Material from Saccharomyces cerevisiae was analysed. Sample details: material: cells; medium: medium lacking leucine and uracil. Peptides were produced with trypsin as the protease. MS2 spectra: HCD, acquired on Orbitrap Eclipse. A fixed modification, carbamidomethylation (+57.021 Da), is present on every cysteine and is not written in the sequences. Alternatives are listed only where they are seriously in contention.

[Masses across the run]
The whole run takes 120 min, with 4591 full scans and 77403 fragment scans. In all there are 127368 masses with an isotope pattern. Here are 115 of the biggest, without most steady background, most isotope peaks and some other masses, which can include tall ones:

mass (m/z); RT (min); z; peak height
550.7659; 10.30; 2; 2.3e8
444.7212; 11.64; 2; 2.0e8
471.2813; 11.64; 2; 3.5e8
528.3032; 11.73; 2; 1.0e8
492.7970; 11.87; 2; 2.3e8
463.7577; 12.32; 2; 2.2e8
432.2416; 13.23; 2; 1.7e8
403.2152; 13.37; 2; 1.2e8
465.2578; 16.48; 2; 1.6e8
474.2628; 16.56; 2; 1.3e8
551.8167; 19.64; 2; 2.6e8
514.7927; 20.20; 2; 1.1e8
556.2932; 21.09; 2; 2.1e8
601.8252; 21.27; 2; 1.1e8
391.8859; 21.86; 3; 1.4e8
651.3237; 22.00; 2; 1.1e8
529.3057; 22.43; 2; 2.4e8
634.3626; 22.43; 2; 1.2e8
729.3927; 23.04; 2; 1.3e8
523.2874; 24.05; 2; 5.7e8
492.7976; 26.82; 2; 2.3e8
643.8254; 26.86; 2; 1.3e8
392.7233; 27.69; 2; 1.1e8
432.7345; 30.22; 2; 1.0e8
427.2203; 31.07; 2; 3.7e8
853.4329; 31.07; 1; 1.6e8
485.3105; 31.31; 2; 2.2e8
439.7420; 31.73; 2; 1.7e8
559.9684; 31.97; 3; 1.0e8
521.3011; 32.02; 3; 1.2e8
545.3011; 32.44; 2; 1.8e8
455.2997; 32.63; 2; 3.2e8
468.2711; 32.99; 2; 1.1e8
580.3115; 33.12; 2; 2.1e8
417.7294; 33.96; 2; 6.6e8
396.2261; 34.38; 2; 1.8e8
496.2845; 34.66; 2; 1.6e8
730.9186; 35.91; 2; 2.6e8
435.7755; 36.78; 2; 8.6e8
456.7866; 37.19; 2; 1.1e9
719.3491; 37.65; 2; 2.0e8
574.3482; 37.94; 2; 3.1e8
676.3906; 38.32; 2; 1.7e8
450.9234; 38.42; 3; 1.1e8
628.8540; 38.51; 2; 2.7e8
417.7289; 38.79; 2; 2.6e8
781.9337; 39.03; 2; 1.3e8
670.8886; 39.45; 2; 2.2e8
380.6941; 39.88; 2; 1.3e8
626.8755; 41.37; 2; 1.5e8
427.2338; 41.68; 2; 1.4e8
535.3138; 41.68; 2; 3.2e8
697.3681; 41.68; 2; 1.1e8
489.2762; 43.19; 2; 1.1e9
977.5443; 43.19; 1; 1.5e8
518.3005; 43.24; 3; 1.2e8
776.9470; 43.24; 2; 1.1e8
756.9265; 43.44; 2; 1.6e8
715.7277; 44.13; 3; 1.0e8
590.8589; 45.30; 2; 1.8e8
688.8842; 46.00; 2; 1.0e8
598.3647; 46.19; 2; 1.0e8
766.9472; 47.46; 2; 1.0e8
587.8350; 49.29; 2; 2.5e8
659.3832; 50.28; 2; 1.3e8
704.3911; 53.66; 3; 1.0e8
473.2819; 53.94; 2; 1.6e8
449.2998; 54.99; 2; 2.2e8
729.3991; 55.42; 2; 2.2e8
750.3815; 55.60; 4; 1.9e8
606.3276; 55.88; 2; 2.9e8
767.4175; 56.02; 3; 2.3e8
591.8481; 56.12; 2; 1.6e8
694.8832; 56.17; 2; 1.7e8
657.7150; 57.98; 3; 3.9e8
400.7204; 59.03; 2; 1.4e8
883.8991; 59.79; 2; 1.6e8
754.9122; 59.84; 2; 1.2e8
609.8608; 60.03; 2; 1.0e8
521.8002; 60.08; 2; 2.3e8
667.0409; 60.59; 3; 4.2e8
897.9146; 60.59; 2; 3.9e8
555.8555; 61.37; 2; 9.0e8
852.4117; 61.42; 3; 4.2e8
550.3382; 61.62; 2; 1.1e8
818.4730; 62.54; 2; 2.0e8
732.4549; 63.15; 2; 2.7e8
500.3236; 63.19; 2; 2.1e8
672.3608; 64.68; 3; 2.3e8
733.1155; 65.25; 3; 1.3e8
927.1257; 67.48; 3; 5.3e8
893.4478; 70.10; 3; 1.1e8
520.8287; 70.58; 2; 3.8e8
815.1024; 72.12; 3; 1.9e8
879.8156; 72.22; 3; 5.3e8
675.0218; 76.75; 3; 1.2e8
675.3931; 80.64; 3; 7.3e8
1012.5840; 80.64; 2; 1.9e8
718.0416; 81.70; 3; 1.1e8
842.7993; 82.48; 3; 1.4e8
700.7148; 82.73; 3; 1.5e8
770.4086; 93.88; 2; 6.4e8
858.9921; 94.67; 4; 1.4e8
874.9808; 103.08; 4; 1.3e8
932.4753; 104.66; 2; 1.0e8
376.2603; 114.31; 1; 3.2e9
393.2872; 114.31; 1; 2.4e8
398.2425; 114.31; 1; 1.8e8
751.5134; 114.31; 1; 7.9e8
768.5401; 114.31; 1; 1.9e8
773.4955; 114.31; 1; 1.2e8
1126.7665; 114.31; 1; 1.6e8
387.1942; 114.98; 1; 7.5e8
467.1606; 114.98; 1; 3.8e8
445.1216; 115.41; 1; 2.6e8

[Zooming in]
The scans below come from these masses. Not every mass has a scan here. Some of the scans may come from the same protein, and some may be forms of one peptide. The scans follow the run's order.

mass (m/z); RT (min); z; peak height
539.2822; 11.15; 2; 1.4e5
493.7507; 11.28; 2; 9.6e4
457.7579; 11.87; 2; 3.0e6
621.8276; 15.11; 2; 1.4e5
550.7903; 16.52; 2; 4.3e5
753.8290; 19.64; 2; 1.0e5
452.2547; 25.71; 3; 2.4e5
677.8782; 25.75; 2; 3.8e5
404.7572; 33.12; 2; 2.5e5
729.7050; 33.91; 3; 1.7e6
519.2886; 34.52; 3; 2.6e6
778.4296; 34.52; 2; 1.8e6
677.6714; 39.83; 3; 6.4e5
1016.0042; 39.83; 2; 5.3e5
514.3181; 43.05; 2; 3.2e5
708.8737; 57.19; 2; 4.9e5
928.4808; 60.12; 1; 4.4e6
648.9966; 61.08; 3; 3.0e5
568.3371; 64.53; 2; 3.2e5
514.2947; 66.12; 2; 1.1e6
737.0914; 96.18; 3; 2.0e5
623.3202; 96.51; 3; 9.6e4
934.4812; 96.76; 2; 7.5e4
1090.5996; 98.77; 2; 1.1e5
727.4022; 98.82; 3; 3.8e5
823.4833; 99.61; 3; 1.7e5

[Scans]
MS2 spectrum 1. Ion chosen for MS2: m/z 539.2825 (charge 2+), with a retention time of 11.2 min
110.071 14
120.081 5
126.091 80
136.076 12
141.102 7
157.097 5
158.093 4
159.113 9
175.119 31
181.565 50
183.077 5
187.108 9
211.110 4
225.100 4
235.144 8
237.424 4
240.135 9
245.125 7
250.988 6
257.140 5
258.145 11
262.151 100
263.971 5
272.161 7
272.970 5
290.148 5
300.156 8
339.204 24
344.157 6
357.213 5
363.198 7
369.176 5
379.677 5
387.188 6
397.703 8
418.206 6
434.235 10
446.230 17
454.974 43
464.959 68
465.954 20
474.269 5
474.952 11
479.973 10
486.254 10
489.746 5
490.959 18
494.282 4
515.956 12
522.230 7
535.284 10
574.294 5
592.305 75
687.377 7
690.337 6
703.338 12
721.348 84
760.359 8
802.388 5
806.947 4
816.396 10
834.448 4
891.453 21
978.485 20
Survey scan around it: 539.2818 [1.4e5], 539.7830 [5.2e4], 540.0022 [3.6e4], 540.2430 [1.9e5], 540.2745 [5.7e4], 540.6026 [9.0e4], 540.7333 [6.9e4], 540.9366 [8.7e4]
What each peak is: 721.348 = y7, 126.091 = imm(K(ac)-NH3), 592.305 = y6, 175.119 = y1, 339.204 = b3-H2O, 891.453 = y8, 978.485 = y9, 446.230 = y8²⁺, 703.338 = y7-H2O, 434.235 = y4, 486.254 = b4, 535.284 = y5, 159.113 = a2, 187.108 = b2, 363.198 = y3, 387.188 = internal SK[Acetyl]E, 357.213 = b3, 489.746 = y9²⁺, 369.176 = internal SK[Acetyl]E-H2O, 574.294 = y6-H2O, 802.388 = b8, 158.093 = y1-NH3
Peptide matches:
- VSK[Acetyl]EGTASTR - 99%
Source protein: Protein SPP41 (SPP41, P38904)

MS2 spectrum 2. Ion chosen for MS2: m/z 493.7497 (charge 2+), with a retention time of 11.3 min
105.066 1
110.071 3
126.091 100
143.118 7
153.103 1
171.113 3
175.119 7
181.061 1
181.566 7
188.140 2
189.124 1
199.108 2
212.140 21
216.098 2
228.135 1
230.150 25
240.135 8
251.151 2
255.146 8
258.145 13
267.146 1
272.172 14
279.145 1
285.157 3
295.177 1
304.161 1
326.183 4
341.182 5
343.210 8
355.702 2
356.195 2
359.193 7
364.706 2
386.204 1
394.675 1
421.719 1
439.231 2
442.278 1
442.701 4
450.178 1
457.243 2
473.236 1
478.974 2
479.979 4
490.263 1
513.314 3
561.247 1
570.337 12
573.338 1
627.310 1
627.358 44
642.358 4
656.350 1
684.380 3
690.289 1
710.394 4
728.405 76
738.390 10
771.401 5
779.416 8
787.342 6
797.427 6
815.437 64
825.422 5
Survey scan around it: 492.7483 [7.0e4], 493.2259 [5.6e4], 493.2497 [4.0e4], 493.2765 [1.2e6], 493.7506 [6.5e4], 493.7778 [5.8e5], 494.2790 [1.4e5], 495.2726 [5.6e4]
What each peak is: 126.091 = imm(K(ac)-NH3), 272.172 = y2, 255.146 = y2-NH3, 175.119 = y1, 143.118 = imm(K(ac)), 771.401 = y6, 642.358 = y5, 216.098 = b2, 386.204 = y6²⁺, 442.278 = y3
Peptide matches:
- SQEAEK[Acetyl]PR - 45%
Source protein: Protein SPP41 (SPP41, P38904), if the peptide is right

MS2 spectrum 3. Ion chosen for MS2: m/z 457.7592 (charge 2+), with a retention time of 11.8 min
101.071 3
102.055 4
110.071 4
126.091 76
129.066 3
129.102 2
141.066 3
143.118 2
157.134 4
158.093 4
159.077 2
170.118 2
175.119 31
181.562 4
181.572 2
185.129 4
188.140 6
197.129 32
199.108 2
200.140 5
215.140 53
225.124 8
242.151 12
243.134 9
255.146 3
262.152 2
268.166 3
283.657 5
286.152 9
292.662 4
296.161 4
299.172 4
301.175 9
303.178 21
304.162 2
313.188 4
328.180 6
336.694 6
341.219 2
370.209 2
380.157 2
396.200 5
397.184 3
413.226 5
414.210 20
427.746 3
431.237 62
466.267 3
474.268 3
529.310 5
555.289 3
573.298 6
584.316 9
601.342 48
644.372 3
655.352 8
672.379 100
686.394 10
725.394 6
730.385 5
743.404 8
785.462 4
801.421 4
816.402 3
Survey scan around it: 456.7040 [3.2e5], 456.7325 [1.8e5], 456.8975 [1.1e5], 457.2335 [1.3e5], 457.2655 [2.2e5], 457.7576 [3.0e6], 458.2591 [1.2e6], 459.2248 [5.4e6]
What each peak is: 672.379 = y5, 126.091 = imm(K(ac)-NH3), 431.237 = y3, 215.140 = a2, 601.342 = y4, 175.119 = y1, 303.178 = y2, 414.210 = y3-NH3, 242.151 = internal AK[Acetyl], 584.316 = y4-NH3, 301.175 = y4²⁺, 243.134 = b2, 286.152 = y2-NH3, 655.352 = y5-NH3, 225.124 = b2-H2O, 336.694 = y5²⁺, 328.180 = y5-NH3²⁺, 413.226 = y3-H2O, 785.462 = y6, 158.093 = y1-NH3, 102.055 = a1, 299.172 = internal K[Acetyl]Q, 292.662 = y4-NH3²⁺, 157.134 = internal LA-CO, 185.129 = internal LA, 296.161 = b3-H2O, 101.071 = imm(Q), 466.267 = b4-H2O, 143.118 = imm(K(ac)), 370.209 = internal AK[Acetyl]Q
Peptide matches:
- ELAK[Acetyl]QQR - 98%
Source protein: Nuclear GTP-binding protein NUG1 (NUG1, P40010)

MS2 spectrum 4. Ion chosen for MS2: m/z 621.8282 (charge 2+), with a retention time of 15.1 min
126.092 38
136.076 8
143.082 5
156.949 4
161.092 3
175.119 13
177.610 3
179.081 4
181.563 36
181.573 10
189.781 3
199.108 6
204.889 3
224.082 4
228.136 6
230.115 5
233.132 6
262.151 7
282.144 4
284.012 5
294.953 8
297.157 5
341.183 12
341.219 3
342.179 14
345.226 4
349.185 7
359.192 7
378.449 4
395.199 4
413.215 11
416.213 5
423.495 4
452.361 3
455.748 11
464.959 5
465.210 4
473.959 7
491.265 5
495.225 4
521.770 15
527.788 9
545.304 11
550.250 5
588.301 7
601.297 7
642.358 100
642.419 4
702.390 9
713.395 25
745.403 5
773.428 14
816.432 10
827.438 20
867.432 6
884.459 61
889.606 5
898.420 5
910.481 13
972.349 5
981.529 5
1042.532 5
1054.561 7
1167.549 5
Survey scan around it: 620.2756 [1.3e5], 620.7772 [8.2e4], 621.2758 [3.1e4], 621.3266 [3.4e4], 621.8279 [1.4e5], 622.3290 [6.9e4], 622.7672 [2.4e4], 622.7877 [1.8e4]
What each peak is: 642.358 = y6, 884.459 = y9, 126.092 = imm(K(ac)-NH3), 713.395 = y7, 827.438 = y8, 342.179 = internal K[Acetyl]GN, 175.119 = y1, 341.183 = b3-H2O, 413.215 = internal K[Acetyl]GNA, 545.304 = y5, 527.788 = y10²⁺, 359.192 = b3, 262.151 = y2, 349.185 = y3, 1054.561 = y10, 601.297 = b6, 867.432 = y9-NH3, 228.136 = internal K[Acetyl]G, 416.213 = b4, 161.092 = a2
Peptide matches:
- TSK[Acetyl]GNAPPVSSR - 99%
Source protein: Serine/threonine-protein kinase KIN4 (KIN4, Q01919)

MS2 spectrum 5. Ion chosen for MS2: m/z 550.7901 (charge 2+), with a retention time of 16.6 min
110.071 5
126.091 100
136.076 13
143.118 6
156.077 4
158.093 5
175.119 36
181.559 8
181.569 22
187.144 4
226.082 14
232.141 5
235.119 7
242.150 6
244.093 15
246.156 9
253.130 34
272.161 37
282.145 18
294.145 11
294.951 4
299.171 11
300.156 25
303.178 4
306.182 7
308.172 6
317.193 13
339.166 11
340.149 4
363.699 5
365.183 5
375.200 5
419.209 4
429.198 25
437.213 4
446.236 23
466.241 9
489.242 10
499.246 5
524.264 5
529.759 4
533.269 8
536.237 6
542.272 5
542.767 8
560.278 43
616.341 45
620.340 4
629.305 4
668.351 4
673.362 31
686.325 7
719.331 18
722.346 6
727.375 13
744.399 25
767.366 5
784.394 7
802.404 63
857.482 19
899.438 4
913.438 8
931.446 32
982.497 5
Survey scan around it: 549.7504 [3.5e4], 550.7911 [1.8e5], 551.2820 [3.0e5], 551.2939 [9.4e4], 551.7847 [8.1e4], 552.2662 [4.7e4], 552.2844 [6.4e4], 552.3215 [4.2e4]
What each peak is: 126.091 = imm(K(ac)-NH3), 616.341 = y5, 175.119 = y1, 744.399 = y6, 446.236 = y4, 857.482 = y7, 244.093 = b2, 226.082 = b2-H2O, 317.193 = y3, 727.375 = y6-NH3, 339.166 = b3-H2O, 246.156 = y2, 143.118 = imm(K(ac)), 542.272 = p-NH3²⁺, 158.093 = y1-NH3, 363.699 = y6-H2O²⁺, 419.209 = b7-H2O²⁺, 340.149 = b3-NH3
Peptide matches:
- ENLQK[Acetyl]EAAR - 99%
Source protein: U2 snRNP component HSH155 (HSH155, P49955)

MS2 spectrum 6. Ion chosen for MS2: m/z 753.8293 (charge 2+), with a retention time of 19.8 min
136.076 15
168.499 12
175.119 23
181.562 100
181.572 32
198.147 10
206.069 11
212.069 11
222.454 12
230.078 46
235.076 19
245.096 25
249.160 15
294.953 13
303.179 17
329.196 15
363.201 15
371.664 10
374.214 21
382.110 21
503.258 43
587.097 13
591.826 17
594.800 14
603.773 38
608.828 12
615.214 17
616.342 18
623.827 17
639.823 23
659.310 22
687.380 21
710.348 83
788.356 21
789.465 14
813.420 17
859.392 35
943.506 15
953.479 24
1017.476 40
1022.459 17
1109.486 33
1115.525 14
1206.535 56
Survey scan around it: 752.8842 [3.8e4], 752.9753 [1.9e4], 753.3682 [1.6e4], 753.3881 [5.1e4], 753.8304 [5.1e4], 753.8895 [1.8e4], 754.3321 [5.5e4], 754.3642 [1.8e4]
What each peak is: 1206.535 = y11, 230.078 = b2, 603.773 = y11²⁺, 859.392 = y8, 1109.486 = y10, 175.119 = y1, 659.310 = y6, 788.356 = y7, 1022.459 = y9, 329.196 = y3, 136.076 = imm(Y), 212.069 = b2-H2O
Peptide matches:
- DNAPSYAESENPGR - 99%
Source protein: Serine/threonine-protein kinase KIN4 (KIN4, Q01919)

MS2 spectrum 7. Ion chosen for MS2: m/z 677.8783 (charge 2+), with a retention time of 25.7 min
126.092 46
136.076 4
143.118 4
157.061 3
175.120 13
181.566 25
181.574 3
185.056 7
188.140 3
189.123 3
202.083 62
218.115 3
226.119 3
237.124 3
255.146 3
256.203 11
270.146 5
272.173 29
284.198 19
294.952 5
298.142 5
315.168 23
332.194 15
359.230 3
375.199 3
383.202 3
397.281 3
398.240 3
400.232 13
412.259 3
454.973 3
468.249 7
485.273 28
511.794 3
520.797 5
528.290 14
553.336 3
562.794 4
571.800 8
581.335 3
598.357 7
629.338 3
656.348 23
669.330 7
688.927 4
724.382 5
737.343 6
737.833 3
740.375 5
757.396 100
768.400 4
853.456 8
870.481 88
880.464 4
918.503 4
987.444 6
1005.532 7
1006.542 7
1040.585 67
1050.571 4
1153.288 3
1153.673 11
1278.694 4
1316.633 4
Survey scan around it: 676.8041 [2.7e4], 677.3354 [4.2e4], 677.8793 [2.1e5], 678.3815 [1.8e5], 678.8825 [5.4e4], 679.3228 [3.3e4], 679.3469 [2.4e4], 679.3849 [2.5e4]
What each peak is: 757.396 = y6, 870.481 = y7, 1040.585 = y8, 202.083 = b2, 126.092 = imm(K(ac)-NH3), 272.173 = y2, 485.273 = b4, 315.168 = b3, 656.348 = y5, 284.198 = internal IK[Acetyl], 528.290 = y4, 400.232 = y3, 175.120 = y1, 1153.673 = y9, 256.203 = internal IK[Acetyl]-CO, 853.456 = y7-NH3, 185.056 = b2-NH3, 598.357 = b5, 468.249 = b4-NH3, 298.142 = b3-NH3, 520.797 = y8²⁺, 740.375 = y6-NH3, 143.118 = imm(K(ac)), 581.335 = b5-NH3, 511.794 = y8-H2O²⁺, 255.146 = y2-NH3, 397.281 = internal IK[Acetyl]I, 398.240 = internal NIK[Acetyl], 226.119 = internal QP, 383.202 = y3-NH3
Peptide matches:
- SNIK[Acetyl]ITQQQPR - 99%
Source protein: Serine/threonine-protein kinase KIN4 (KIN4, Q01919)

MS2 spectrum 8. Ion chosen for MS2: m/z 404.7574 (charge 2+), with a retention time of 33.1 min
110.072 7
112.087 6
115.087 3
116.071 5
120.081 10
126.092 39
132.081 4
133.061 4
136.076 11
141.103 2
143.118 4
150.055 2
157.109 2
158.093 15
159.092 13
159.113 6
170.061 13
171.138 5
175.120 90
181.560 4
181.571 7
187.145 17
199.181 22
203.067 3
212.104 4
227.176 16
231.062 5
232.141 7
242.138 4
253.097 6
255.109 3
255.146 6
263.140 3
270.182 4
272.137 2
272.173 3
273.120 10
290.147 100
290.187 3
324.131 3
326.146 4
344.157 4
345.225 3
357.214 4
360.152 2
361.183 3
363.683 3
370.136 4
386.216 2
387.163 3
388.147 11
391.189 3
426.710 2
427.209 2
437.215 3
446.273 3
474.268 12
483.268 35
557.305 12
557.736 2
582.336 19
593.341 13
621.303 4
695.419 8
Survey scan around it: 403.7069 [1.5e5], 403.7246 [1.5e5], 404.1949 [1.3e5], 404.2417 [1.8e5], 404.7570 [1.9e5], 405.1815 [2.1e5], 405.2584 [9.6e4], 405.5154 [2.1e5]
What each peak is: 175.120 = y1, 483.268 = y4, 199.181 = a2, 582.336 = y5, 227.176 = b2, 158.093 = y1-NH3, 695.419 = y6, 255.146 = y2-NH3, 112.087 = imm(R-NH3), 242.138 = y4²⁺, 272.173 = y2, 386.216 = y3, 157.109 = y1-H2O
Peptide matches:
- ILVPNPR - 99%
Source protein: Serine/threonine-protein kinase KIN4 (KIN4, Q01919)

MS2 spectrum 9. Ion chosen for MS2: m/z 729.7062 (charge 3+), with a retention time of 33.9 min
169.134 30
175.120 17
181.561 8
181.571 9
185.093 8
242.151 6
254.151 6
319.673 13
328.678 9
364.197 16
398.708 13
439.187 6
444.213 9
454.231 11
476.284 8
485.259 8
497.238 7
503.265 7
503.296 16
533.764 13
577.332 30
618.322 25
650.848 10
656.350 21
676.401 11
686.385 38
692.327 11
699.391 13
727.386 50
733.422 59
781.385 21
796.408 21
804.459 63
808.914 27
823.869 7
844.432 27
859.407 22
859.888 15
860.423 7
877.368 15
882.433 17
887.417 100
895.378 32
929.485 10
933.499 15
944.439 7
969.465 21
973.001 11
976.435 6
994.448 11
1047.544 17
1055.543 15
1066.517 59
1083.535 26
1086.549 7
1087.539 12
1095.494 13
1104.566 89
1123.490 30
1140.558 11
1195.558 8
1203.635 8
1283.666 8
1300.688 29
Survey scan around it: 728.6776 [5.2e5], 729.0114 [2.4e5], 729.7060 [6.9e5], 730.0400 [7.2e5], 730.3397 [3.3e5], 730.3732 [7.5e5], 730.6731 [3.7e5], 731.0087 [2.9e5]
What each peak is: 887.417 = b8, 1104.566 = y11, 804.459 = y8, 733.422 = y7, 1066.517 = b10-NH3, 727.386 = b7, 577.332 = y5, 1300.688 = y13, 1083.535 = b10, 656.350 = b6, 1047.544 = y10, 175.120 = y1, 364.197 = b7²⁺, 933.499 = y9, 1055.543 = a10, 533.764 = b10-NH3²⁺, 699.391 = a7, 319.673 = b6-H2O²⁺, 1087.539 = y11-NH3, 676.401 = y6, 692.327 = b13²⁺, 1140.558 = b11, 650.848 = y13²⁺, 444.213 = b8²⁺, 328.678 = b6²⁺, 476.284 = y4, 1283.666 = y13-NH3, 1203.635 = y12, 497.238 = internal PVGNE, 1086.549 = y11-H2O, 254.151 = internal PVG, 242.151 = internal K[Acetyl]A
Peptide matches:
- RGGQSK[Acetyl]ACPVGNEAGVTTSLR - 99%
Source protein: Nuclear GTP-binding protein NUG1 (NUG1, P40010)

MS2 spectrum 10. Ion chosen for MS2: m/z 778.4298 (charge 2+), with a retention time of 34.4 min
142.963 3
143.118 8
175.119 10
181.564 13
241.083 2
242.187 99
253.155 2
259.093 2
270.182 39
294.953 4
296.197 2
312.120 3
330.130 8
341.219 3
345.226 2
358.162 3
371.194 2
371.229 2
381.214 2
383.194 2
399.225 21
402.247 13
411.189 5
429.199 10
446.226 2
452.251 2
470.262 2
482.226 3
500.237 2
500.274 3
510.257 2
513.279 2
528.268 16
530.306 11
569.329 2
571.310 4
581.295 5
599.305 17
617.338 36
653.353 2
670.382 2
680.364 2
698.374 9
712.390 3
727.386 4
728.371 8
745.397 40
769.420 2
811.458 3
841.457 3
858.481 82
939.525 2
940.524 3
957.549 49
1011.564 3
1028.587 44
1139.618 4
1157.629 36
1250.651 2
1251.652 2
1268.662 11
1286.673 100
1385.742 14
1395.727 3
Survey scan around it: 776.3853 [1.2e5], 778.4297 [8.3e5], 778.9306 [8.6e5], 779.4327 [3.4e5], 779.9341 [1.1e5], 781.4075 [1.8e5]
What each peak is: 1286.673 = y11, 242.187 = a2, 858.481 = y7, 957.549 = y8, 1028.587 = y9, 745.397 = y6, 270.182 = b2, 617.338 = y5, 1157.629 = y10, 399.225 = b3, 599.305 = b5, 528.268 = b4, 1385.742 = y12, 402.247 = y3, 530.306 = y4, 1268.662 = y11-H2O, 429.199 = internal VEEA, 175.119 = y1, 698.374 = b6, 330.130 = internal EEA, 728.371 = y6-NH3, 143.118 = a1, 581.295 = b5-H2O, 571.310 = a5, 1139.618 = y10-H2O, 727.386 = y6-H2O, 841.457 = y7-NH3, 811.458 = b7, 341.219 = internal VLQ, 358.162 = internal VEE, 312.120 = internal EEA-H2O, 1011.564 = y9-NH3, 940.524 = y8-NH3, 500.274 = a4, 670.382 = a6, 510.257 = b4-H2O, 259.093 = internal EE, 939.525 = b8, 253.155 = b2-NH3, 345.226 = y2, 241.083 = internal EE-H2O, 381.214 = b3-H2O, 680.364 = b6-H2O, 513.279 = y4-NH3, 769.420 = p-H2O²⁺, 470.262 = b8²⁺, 371.229 = a3
Peptide matches:
- K[Acetyl]VEEAVLQSQGK[Acetyl]R - 90%
Source protein: Nuclear GTP-binding protein NUG1 (NUG1, P40010)

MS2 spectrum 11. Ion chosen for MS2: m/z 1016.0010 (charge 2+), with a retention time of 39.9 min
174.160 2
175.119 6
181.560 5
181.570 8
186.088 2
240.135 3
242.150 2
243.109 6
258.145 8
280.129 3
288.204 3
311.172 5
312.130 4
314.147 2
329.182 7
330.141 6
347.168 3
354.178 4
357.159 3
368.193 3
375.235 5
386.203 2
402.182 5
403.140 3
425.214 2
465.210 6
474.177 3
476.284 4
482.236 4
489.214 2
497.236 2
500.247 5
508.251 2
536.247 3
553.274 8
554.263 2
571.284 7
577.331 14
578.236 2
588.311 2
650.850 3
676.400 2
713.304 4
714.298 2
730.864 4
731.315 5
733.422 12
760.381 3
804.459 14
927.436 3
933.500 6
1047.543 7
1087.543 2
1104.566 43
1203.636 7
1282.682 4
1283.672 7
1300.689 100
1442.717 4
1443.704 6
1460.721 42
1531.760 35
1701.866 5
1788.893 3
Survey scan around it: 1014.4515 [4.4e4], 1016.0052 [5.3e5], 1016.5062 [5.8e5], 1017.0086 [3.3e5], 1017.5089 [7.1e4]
Compared with scan 9, this peptide measures about 156.11 Da lighter. Shared peaks include that scan's y7, y8, y9, y10, y11, y12, y13 and y13²⁺. Shifted by that mass: that scan's b6 to 500.247 (b5 here), b7 to 571.284 (b6 here), b8 to 731.315 (b7 here), b10 to 927.436 (b9 here).
What each peak is: 1300.689 = y13, 1104.566 = y11, 1460.721 = y14, 1531.760 = y15, 577.331 = y5, 804.459 = y8, 733.422 = y7, 553.274 = b6-H2O, 258.145 = internal SK[Acetyl], 571.284 = b6, 1283.672 = y13-NH3, 1047.543 = y10, 1203.636 = y12, 329.182 = internal SK[Acetyl]A, 330.141 = b4, 1443.704 = y14-NH3, 933.500 = y9, 243.109 = b3, 175.119 = y1, 311.172 = internal SK[Acetyl]A-H2O, 375.235 = y3, 500.247 = b5, 731.315 = b7, 1701.866 = y16, 402.182 = internal K[Acetyl]AC, 312.130 = b4-H2O, 482.236 = b5-H2O, 713.304 = b7-H2O, 476.284 = y4, 730.864 = y14²⁺, 1282.682 = y13-H2O, 1442.717 = y14-H2O, 927.436 = b9, 240.135 = internal SK[Acetyl]-H2O, 1788.893 = y17, 357.159 = internal CPV, 288.204 = y2, 368.193 = internal PVGN, 650.850 = y13²⁺, 386.203 = internal QSK[Acetyl], 554.263 = b6-NH3, 489.214 = internal SK[Acetyl]AC, 676.400 = y6, 242.150 = internal K[Acetyl]A, 186.088 = internal GQ, 1087.543 = y11-NH3, 497.236 = internal PVGNE
Peptide matches:
- GGQSK[Acetyl]ACPVGNEAGVTTSLR - 99%
Source protein: Nuclear GTP-binding protein NUG1 (NUG1, P40010)

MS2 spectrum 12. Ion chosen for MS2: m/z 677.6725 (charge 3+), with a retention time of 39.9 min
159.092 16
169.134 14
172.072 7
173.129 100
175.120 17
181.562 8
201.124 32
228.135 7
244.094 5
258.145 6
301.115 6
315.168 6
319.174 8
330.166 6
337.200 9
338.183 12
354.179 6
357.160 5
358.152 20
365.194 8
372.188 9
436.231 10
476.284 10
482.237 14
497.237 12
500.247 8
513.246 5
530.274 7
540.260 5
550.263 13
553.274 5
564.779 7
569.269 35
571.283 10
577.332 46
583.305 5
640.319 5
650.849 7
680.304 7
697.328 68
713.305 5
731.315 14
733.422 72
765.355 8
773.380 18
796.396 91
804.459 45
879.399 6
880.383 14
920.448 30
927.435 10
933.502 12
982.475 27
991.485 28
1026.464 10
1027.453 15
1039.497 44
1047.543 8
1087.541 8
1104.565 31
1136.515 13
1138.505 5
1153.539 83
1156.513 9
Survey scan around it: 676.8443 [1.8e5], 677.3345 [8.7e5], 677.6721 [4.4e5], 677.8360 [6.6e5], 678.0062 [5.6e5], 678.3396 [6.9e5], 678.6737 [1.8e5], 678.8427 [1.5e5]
The same neutral mass as scan 11, at another charge and at about the same time. The peaks in common include scan 11's y4, y5, y7, y8, y9, y10, y11 and y13²⁺.
What each peak is: 733.422 = y7, 577.332 = y5, 804.459 = y8, 1104.565 = y11, 175.120 = y1, 731.315 = b7, 482.237 = b5-H2O, 497.237 = internal PVGNE, 933.502 = y9, 476.284 = y4, 927.435 = b9, 571.283 = b6, 500.247 = b5, 1087.541 = y11-NH3, 1047.543 = y10, 650.849 = y13²⁺, 228.135 = internal AGV, 301.115 = internal GNE, 258.145 = internal GVT, 553.274 = b6-H2O, 713.305 = b7-H2O, 357.160 = b7-H2O²⁺
Peptide matches:
- GGQSK[Acetyl]ACPVGNEAGVTTSLR - 98%
Source protein: Nuclear GTP-binding protein NUG1 (NUG1, P40010)

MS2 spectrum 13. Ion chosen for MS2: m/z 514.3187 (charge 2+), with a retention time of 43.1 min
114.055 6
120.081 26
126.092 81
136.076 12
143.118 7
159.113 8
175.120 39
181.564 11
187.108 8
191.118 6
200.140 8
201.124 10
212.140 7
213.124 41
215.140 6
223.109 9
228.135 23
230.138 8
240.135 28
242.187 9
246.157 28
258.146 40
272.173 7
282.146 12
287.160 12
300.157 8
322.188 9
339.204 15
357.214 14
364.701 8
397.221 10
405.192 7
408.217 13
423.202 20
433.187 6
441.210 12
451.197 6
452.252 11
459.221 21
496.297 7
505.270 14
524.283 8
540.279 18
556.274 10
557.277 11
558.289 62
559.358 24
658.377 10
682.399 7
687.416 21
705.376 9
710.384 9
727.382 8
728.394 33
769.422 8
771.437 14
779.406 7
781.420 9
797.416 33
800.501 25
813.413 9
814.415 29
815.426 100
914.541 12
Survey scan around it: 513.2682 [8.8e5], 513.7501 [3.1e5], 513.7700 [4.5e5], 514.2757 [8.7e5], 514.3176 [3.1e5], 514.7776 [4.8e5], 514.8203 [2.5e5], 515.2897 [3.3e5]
What each peak is: 126.092 = imm(K(ac)-NH3), 175.120 = y1, 800.501 = y6, 559.358 = y4, 228.135 = b2, 687.416 = y5, 914.541 = y7, 452.252 = b4-NH3, 200.140 = a2, 143.118 = imm(K(ac))
Peptide matches:
- INLQTIK[Acetyl]R - 90%
Source protein: Serine/threonine-protein kinase KIN4 (KIN4, Q01919)

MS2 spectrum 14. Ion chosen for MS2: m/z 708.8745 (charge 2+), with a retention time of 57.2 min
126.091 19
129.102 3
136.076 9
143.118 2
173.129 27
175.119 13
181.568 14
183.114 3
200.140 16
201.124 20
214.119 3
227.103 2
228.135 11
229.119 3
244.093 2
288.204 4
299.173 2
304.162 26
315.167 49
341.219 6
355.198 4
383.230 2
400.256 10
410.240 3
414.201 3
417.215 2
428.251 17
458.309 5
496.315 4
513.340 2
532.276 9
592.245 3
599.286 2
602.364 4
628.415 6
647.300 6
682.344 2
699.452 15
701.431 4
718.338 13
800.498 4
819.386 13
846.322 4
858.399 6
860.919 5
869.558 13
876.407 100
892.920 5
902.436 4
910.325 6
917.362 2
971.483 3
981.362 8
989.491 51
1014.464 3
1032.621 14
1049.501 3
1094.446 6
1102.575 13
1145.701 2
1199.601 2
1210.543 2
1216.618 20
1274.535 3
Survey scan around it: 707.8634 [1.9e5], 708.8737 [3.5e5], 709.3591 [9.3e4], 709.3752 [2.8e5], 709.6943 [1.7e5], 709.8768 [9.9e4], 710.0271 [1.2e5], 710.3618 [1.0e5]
What each peak is: 876.407 = y8, 989.491 = y9, 315.167 = b3, 173.129 = a2, 304.162 = y2, 1216.618 = y11, 201.124 = b2, 428.251 = b4, 200.140 = internal NL-CO, 819.386 = y7, 1102.575 = y10, 175.119 = y1, 718.338 = y6, 228.135 = internal NL, 400.256 = a4, 532.276 = y4, 341.219 = internal NLL, 858.399 = y8-H2O, 647.300 = y5, 410.240 = b4-H2O, 229.119 = internal DL, 971.483 = y9-H2O, 183.114 = b2-H2O, 214.119 = internal VN, 1199.601 = y11-NH3
Peptide matches:
- TVNLLGTADLDER - 99%
Source protein: U2 snRNP component HSH155 (HSH155, P49955)

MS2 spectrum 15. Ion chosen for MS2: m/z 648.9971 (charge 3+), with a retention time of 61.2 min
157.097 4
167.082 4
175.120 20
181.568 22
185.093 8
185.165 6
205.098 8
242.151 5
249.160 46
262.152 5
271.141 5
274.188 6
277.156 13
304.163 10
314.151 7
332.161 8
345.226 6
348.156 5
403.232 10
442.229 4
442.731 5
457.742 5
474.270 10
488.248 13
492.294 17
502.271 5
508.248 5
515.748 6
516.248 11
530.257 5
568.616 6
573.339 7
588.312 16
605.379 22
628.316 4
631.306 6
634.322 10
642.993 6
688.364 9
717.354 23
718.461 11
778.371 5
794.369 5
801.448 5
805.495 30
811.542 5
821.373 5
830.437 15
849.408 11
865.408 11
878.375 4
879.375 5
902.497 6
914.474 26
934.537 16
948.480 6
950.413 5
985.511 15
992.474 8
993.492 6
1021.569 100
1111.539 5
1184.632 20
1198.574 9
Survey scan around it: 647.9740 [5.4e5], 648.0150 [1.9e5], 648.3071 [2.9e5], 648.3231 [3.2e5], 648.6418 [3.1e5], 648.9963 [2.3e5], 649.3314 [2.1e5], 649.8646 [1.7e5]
What each peak is: no assignments
Peptide matches: none found

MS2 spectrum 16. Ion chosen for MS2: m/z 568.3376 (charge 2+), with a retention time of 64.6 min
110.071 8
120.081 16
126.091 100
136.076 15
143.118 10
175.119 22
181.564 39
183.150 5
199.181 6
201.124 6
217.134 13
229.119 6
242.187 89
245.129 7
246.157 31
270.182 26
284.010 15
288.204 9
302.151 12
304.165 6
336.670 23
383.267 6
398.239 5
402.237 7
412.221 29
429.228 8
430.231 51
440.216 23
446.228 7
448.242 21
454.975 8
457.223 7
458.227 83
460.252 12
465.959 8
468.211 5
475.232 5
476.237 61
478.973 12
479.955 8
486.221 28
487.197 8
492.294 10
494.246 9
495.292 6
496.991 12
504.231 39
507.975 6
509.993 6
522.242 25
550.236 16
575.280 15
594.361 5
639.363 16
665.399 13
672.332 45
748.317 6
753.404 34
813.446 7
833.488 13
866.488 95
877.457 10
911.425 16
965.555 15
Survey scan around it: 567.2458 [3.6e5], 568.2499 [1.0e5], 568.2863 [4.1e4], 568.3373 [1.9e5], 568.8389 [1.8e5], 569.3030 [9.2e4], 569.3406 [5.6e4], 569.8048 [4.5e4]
What each peak is: 126.091 = imm(K(ac)-NH3), 866.488 = y6, 242.187 = a2, 753.404 = y5, 270.182 = b2, 175.119 = y1, 639.363 = y4, 120.081 = imm(F), 965.555 = y7, 492.294 = y3, 143.118 = a1, 383.267 = b3
Peptide matches:
- K[Acetyl]VLNFFK[Acetyl]R - 90%
Source protein: Serine/threonine-protein kinase KIN4 (KIN4, Q01919)

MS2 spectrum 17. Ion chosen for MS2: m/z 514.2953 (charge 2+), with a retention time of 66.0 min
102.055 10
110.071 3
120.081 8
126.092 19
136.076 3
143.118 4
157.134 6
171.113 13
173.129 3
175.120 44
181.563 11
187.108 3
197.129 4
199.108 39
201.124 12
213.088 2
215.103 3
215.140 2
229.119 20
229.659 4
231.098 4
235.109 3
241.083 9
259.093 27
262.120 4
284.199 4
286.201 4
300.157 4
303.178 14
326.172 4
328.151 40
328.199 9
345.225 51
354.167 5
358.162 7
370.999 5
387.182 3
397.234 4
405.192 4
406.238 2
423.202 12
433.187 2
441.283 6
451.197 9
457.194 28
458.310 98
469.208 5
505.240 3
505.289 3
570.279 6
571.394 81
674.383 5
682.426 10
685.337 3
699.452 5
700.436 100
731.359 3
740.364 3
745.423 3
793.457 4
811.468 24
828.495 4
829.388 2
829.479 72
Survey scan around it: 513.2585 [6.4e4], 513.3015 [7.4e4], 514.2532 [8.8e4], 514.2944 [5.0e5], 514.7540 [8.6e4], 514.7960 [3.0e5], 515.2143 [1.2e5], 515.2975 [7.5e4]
What each peak is: 700.436 = y5, 458.310 = y3, 571.394 = y4, 829.479 = y6, 345.225 = y2, 175.120 = y1, 328.151 = b3, 199.108 = b2, 457.194 = b4, 259.093 = internal EE, 811.468 = y6-H2O, 126.092 = imm(K(ac)-NH3), 171.113 = a2, 682.426 = y5-H2O, 102.055 = imm(E), 241.083 = internal EE-H2O, 328.199 = y2-NH3, 570.279 = b5, 441.283 = y3-NH3, 300.157 = a3, 231.098 = internal EE-CO, 143.118 = imm(K(ac)), 284.199 = internal LK[Acetyl], 286.201 = y4²⁺, 505.289 = p-H2O²⁺, 406.238 = y6-H2O²⁺
Peptide matches:
- TPEELLK[Acetyl]R - 99%
Source protein: Protein SPP41 (SPP41, P38904)

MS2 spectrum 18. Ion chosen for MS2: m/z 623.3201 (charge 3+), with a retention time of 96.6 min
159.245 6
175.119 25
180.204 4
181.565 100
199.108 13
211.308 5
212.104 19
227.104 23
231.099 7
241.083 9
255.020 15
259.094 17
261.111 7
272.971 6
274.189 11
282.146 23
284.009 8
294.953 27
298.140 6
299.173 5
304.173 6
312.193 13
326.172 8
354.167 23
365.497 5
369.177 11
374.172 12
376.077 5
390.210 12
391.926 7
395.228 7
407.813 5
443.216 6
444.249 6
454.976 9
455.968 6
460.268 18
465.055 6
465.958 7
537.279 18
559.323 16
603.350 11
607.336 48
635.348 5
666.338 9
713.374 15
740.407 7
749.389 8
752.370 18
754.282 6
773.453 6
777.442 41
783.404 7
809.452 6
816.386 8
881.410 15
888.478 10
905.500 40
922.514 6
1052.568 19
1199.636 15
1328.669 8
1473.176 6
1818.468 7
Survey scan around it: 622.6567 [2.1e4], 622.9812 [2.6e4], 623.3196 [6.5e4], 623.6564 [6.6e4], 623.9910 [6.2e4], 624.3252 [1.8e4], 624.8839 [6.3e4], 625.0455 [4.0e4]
What each peak is: 607.336 = y4, 777.442 = y5, 905.500 = y6, 175.119 = y1, 354.167 = b3-H2O, 1052.568 = y7, 460.268 = y3, 259.094 = b2, 1199.636 = y8, 713.374 = y10²⁺, 374.172 = internal PEF, 274.189 = y2, 888.478 = y6-NH3, 241.083 = b2-H2O, 816.386 = b7, 1328.669 = y9, 231.099 = a2, 443.216 = b4, 304.173 = y4²⁺, 298.140 = internal APE
Peptide matches:
- EEIAPEFFQK[Acetyl]FWVR - 99%
Source protein: U2 snRNP component HSH155 (HSH155, P49955)

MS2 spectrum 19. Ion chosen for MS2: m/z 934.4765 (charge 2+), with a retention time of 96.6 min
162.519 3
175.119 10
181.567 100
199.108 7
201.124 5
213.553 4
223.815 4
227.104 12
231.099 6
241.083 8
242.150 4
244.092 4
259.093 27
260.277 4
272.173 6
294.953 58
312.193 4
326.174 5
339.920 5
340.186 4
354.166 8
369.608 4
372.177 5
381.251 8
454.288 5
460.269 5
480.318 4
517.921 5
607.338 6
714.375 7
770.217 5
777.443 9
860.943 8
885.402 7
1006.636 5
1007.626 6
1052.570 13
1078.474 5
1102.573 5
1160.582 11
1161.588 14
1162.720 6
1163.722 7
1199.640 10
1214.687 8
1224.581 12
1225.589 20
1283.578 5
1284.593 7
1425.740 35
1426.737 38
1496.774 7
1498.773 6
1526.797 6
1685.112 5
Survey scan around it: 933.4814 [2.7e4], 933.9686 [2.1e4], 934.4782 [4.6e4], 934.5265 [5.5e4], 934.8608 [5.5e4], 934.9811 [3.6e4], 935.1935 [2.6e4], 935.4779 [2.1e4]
Same neutral mass as scan 18, at another charge and at about the same time. The peaks in common include that scan's b2, y1, y3, y4, y5, y7 and y8.
What each peak is: 1426.737 = y10+i, 1425.740 = y10, 259.093 = b2, 1052.570 = y7, 175.119 = y1, 1199.640 = y8, 777.443 = y5, 354.166 = b3-H2O, 241.083 = b2-H2O, 860.943 = y13-H2O²⁺, 1496.774 = y11, 231.099 = a2, 607.338 = y4, 460.269 = y3, 372.177 = b3
Peptide matches:
- EEIAPEFFQK[Acetyl]FWVR - 99%
Source protein: U2 snRNP component HSH155 (HSH155, P49955)

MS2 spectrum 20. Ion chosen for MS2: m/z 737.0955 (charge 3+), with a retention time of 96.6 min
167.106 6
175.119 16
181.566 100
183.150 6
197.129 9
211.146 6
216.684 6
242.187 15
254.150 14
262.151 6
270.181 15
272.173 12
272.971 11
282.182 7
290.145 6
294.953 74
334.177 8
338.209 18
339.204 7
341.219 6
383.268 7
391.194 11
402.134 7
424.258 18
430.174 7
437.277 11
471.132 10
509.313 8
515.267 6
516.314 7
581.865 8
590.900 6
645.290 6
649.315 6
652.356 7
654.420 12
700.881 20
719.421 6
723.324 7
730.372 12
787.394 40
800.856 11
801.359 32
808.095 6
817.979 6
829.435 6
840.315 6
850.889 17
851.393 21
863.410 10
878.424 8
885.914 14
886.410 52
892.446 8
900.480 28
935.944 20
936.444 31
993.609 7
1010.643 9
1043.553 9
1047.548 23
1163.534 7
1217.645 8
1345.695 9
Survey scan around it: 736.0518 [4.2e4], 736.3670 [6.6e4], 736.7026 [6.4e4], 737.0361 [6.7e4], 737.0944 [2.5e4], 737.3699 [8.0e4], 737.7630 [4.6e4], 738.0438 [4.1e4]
What each peak is: 787.394 = y7, 900.480 = y8, 1047.548 = y9, 175.119 = y1, 270.181 = b2, 242.187 = a2, 654.420 = b6, 272.173 = y2, 730.372 = y6, 581.865 = b10²⁺, 1217.645 = y10, 509.313 = internal PLQK[Acetyl], 282.182 = internal APL, 383.268 = b3, 339.204 = internal PLQ, 515.267 = y9-H2O²⁺
Peptide matches:
- K[Acetyl]VLLSAPLQK[Acetyl]FLGSEELPR - 90%
Source protein: Protein TRI1 (TRI1, Q05024)

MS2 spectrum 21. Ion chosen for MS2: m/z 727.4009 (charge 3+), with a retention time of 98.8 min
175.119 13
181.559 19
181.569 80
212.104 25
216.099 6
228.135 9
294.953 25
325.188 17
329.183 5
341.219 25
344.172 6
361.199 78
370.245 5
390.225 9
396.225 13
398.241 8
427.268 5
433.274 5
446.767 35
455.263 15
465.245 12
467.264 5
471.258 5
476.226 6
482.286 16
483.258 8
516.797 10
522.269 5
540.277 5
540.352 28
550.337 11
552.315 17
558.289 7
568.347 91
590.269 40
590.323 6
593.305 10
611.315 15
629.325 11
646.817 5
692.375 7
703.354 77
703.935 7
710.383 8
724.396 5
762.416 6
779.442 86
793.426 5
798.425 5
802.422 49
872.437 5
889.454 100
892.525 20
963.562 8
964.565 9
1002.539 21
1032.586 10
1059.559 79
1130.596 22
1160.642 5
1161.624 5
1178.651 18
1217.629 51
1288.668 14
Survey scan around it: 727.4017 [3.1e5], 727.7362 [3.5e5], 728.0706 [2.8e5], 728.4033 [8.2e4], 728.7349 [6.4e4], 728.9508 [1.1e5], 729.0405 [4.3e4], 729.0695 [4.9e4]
What each peak is: 889.454 = y7, 568.347 = b6, 779.442 = b8, 1059.559 = y9, 361.199 = y2, 703.354 = y5, 1217.629 = y11, 802.422 = y6, 590.269 = y4, 446.767 = b9²⁺, 540.352 = a6, 341.219 = b3, 212.104 = internal PN, 1130.596 = y10, 1002.539 = y8, 892.525 = b9, 1178.651 = b13, 325.188 = internal IPN, 552.315 = b12-H2O²⁺, 482.286 = b10²⁺, 455.263 = b5, 1288.668 = y12, 175.119 = y1, 396.225 = internal PNLA, 550.337 = b6-H2O, 516.797 = b11-H2O²⁺, 1032.586 = b11-H2O, 390.225 = b8²⁺, 964.565 = b10+i, 228.135 = b5²⁺, 963.562 = b10, 483.258 = internal PNLAS, 398.241 = b4, 692.375 = y13-H2O²⁺, 216.099 = internal SAG, 344.172 = y2-NH3, 476.226 = y3, 762.416 = b8-NH3, 1161.624 = b13-NH3, 427.268 = a5, 1160.642 = b13-H2O, 370.245 = a4, 329.183 = internal SAGL
Peptide matches:
- [Acetyl]-LGKGGIPNLASAGLSVLNDWR - 70%
- LGK[Acetyl]GGIPNLASAGLSVLNDWR - 30%
Same sequence; the site is what is uncertain.
Source protein: Nuclear GTP-binding protein NUG1 (NUG1, P40010)

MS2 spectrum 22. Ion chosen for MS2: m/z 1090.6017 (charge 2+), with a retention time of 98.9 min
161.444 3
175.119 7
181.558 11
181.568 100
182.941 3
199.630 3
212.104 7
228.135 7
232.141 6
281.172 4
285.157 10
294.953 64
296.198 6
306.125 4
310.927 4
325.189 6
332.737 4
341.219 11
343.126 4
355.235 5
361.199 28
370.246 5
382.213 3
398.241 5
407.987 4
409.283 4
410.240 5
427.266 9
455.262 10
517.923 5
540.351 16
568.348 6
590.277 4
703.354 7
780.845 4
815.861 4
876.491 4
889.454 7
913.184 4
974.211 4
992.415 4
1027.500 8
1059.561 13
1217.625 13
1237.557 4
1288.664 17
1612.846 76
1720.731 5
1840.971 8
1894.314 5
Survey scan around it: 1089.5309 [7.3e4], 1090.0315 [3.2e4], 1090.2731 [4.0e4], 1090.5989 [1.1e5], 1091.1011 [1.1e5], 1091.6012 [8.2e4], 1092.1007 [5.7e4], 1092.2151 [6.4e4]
What each peak is: 1612.846 = y15, 361.199 = y2, 1288.664 = y12, 540.351 = a6, 1059.561 = y9, 1217.625 = y11, 341.219 = b3, 455.262 = b5, 285.157 = internal GK[Acetyl]G, 427.266 = a5, 889.454 = y7, 228.135 = internal GGI, 703.354 = y5, 175.119 = y1, 325.189 = internal IPN, 568.348 = b6, 398.241 = b4, 370.246 = a4
Peptide matches:
- LGK[Acetyl]GGIPNLASAGLSVLNDWR - 95%
Source protein: Nuclear GTP-binding protein NUG1 (NUG1, P40010)

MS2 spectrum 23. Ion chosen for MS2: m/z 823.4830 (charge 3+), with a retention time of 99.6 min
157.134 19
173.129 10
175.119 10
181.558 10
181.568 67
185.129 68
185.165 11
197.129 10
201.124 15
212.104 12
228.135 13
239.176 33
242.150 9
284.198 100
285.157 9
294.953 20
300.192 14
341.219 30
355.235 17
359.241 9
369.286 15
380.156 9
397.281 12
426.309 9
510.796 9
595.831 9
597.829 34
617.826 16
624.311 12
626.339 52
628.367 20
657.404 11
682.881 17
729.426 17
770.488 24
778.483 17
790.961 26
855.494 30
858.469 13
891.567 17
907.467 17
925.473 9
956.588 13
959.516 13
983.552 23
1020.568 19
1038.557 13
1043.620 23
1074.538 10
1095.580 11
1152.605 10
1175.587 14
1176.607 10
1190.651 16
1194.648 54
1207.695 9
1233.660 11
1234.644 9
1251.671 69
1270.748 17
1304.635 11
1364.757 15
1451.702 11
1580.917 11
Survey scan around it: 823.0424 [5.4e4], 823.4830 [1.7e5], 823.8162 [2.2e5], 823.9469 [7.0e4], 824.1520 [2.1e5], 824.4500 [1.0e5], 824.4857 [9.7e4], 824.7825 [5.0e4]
What each peak is: 790.961 = y15²⁺, 770.488 = y7, 1043.620 = y10, 1270.748 = y12, 201.124 = b2, 300.192 = b3, 956.588 = y9, 657.404 = y6, 1580.917 = y15, 173.129 = a2, 175.119 = y1, 359.241 = y3
Peptide matches:
- SIVVGVIGYPNVGK[Acetyl]SSVINALLAR - 90%
Source protein: Nuclear GTP-binding protein NUG1 (NUG1, P40010)

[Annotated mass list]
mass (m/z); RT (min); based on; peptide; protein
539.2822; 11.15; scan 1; VSK[Acetyl]EGTASTR; SPP41
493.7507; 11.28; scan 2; SQEAEK[Acetyl]PR (only a guess); SPP41, if the peptide is right
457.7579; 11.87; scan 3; ELAK[Acetyl]QQR; NUG1
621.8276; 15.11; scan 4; TSK[Acetyl]GNAPPVSSR; KIN4
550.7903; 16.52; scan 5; ENLQK[Acetyl]EAAR; HSH155
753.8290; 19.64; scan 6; DNAPSYAESENPGR; KIN4
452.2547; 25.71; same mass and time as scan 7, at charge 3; SNIK[Acetyl]ITQQQPR; KIN4
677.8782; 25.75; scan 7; SNIK[Acetyl]ITQQQPR; KIN4
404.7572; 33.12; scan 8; ILVPNPR; KIN4
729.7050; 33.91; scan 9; RGGQSK[Acetyl]ACPVGNEAGVTTSLR; NUG1
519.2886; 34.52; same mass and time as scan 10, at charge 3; K[Acetyl]VEEAVLQSQGK[Acetyl]R; NUG1
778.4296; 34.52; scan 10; K[Acetyl]VEEAVLQSQGK[Acetyl]R; NUG1
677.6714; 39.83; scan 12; GGQSK[Acetyl]ACPVGNEAGVTTSLR; NUG1
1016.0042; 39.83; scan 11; GGQSK[Acetyl]ACPVGNEAGVTTSLR; NUG1
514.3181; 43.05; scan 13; INLQTIK[Acetyl]R; KIN4
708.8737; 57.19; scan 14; TVNLLGTADLDER; HSH155
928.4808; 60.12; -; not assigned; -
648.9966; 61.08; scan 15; not assigned; -
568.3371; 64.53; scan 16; K[Acetyl]VLNFFK[Acetyl]R; KIN4
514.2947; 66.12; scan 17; TPEELLK[Acetyl]R; SPP41
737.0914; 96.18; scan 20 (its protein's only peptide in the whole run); K[Acetyl]VLLSAPLQK[Acetyl]FLGSEELPR; TRI1 (rests on one peptide)
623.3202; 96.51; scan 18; EEIAPEFFQK[Acetyl]FWVR; HSH155
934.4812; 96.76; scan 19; EEIAPEFFQK[Acetyl]FWVR; HSH155
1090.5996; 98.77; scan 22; LGK[Acetyl]GGIPNLASAGLSVLNDWR; NUG1
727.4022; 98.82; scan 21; [Acetyl]-LGKGGIPNLASAGLSVLNDWR (site uncertain); NUG1
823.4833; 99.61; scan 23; SIVVGVIGYPNVGK[Acetyl]SSVINALLAR; NUG1

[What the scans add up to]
- Scans 1 and 17: 2 peptides of Protein SPP41 (SPP41, P38904). These scans cover residues 677-684 and 830-839 of its 1435 residues. Scan 2 may belong here too.
- Scans 3, 9, 10, 11, 12, 21, 22 and 23: 6 peptides of Nuclear GTP-binding protein NUG1 (NUG1, P40010). These scans cover residues 76-82, 195-207, 280-324 and 425-445 of its 520 residues.
- Scans 4, 6, 7, 8, 13 and 16: 6 peptides of Serine/threonine-protein kinase KIN4 (KIN4, Q01919). These scans cover residues 293-299, 302-309, 690-701, 710-720, 740-753 and 788-795 of its 800 residues.
- Scans 5, 14, 18 and 19: 3 peptides of U2 snRNP component HSH155 (HSH155, P49955). These scans cover residues 31-39, 477-490 and 544-556 of its 971 residues.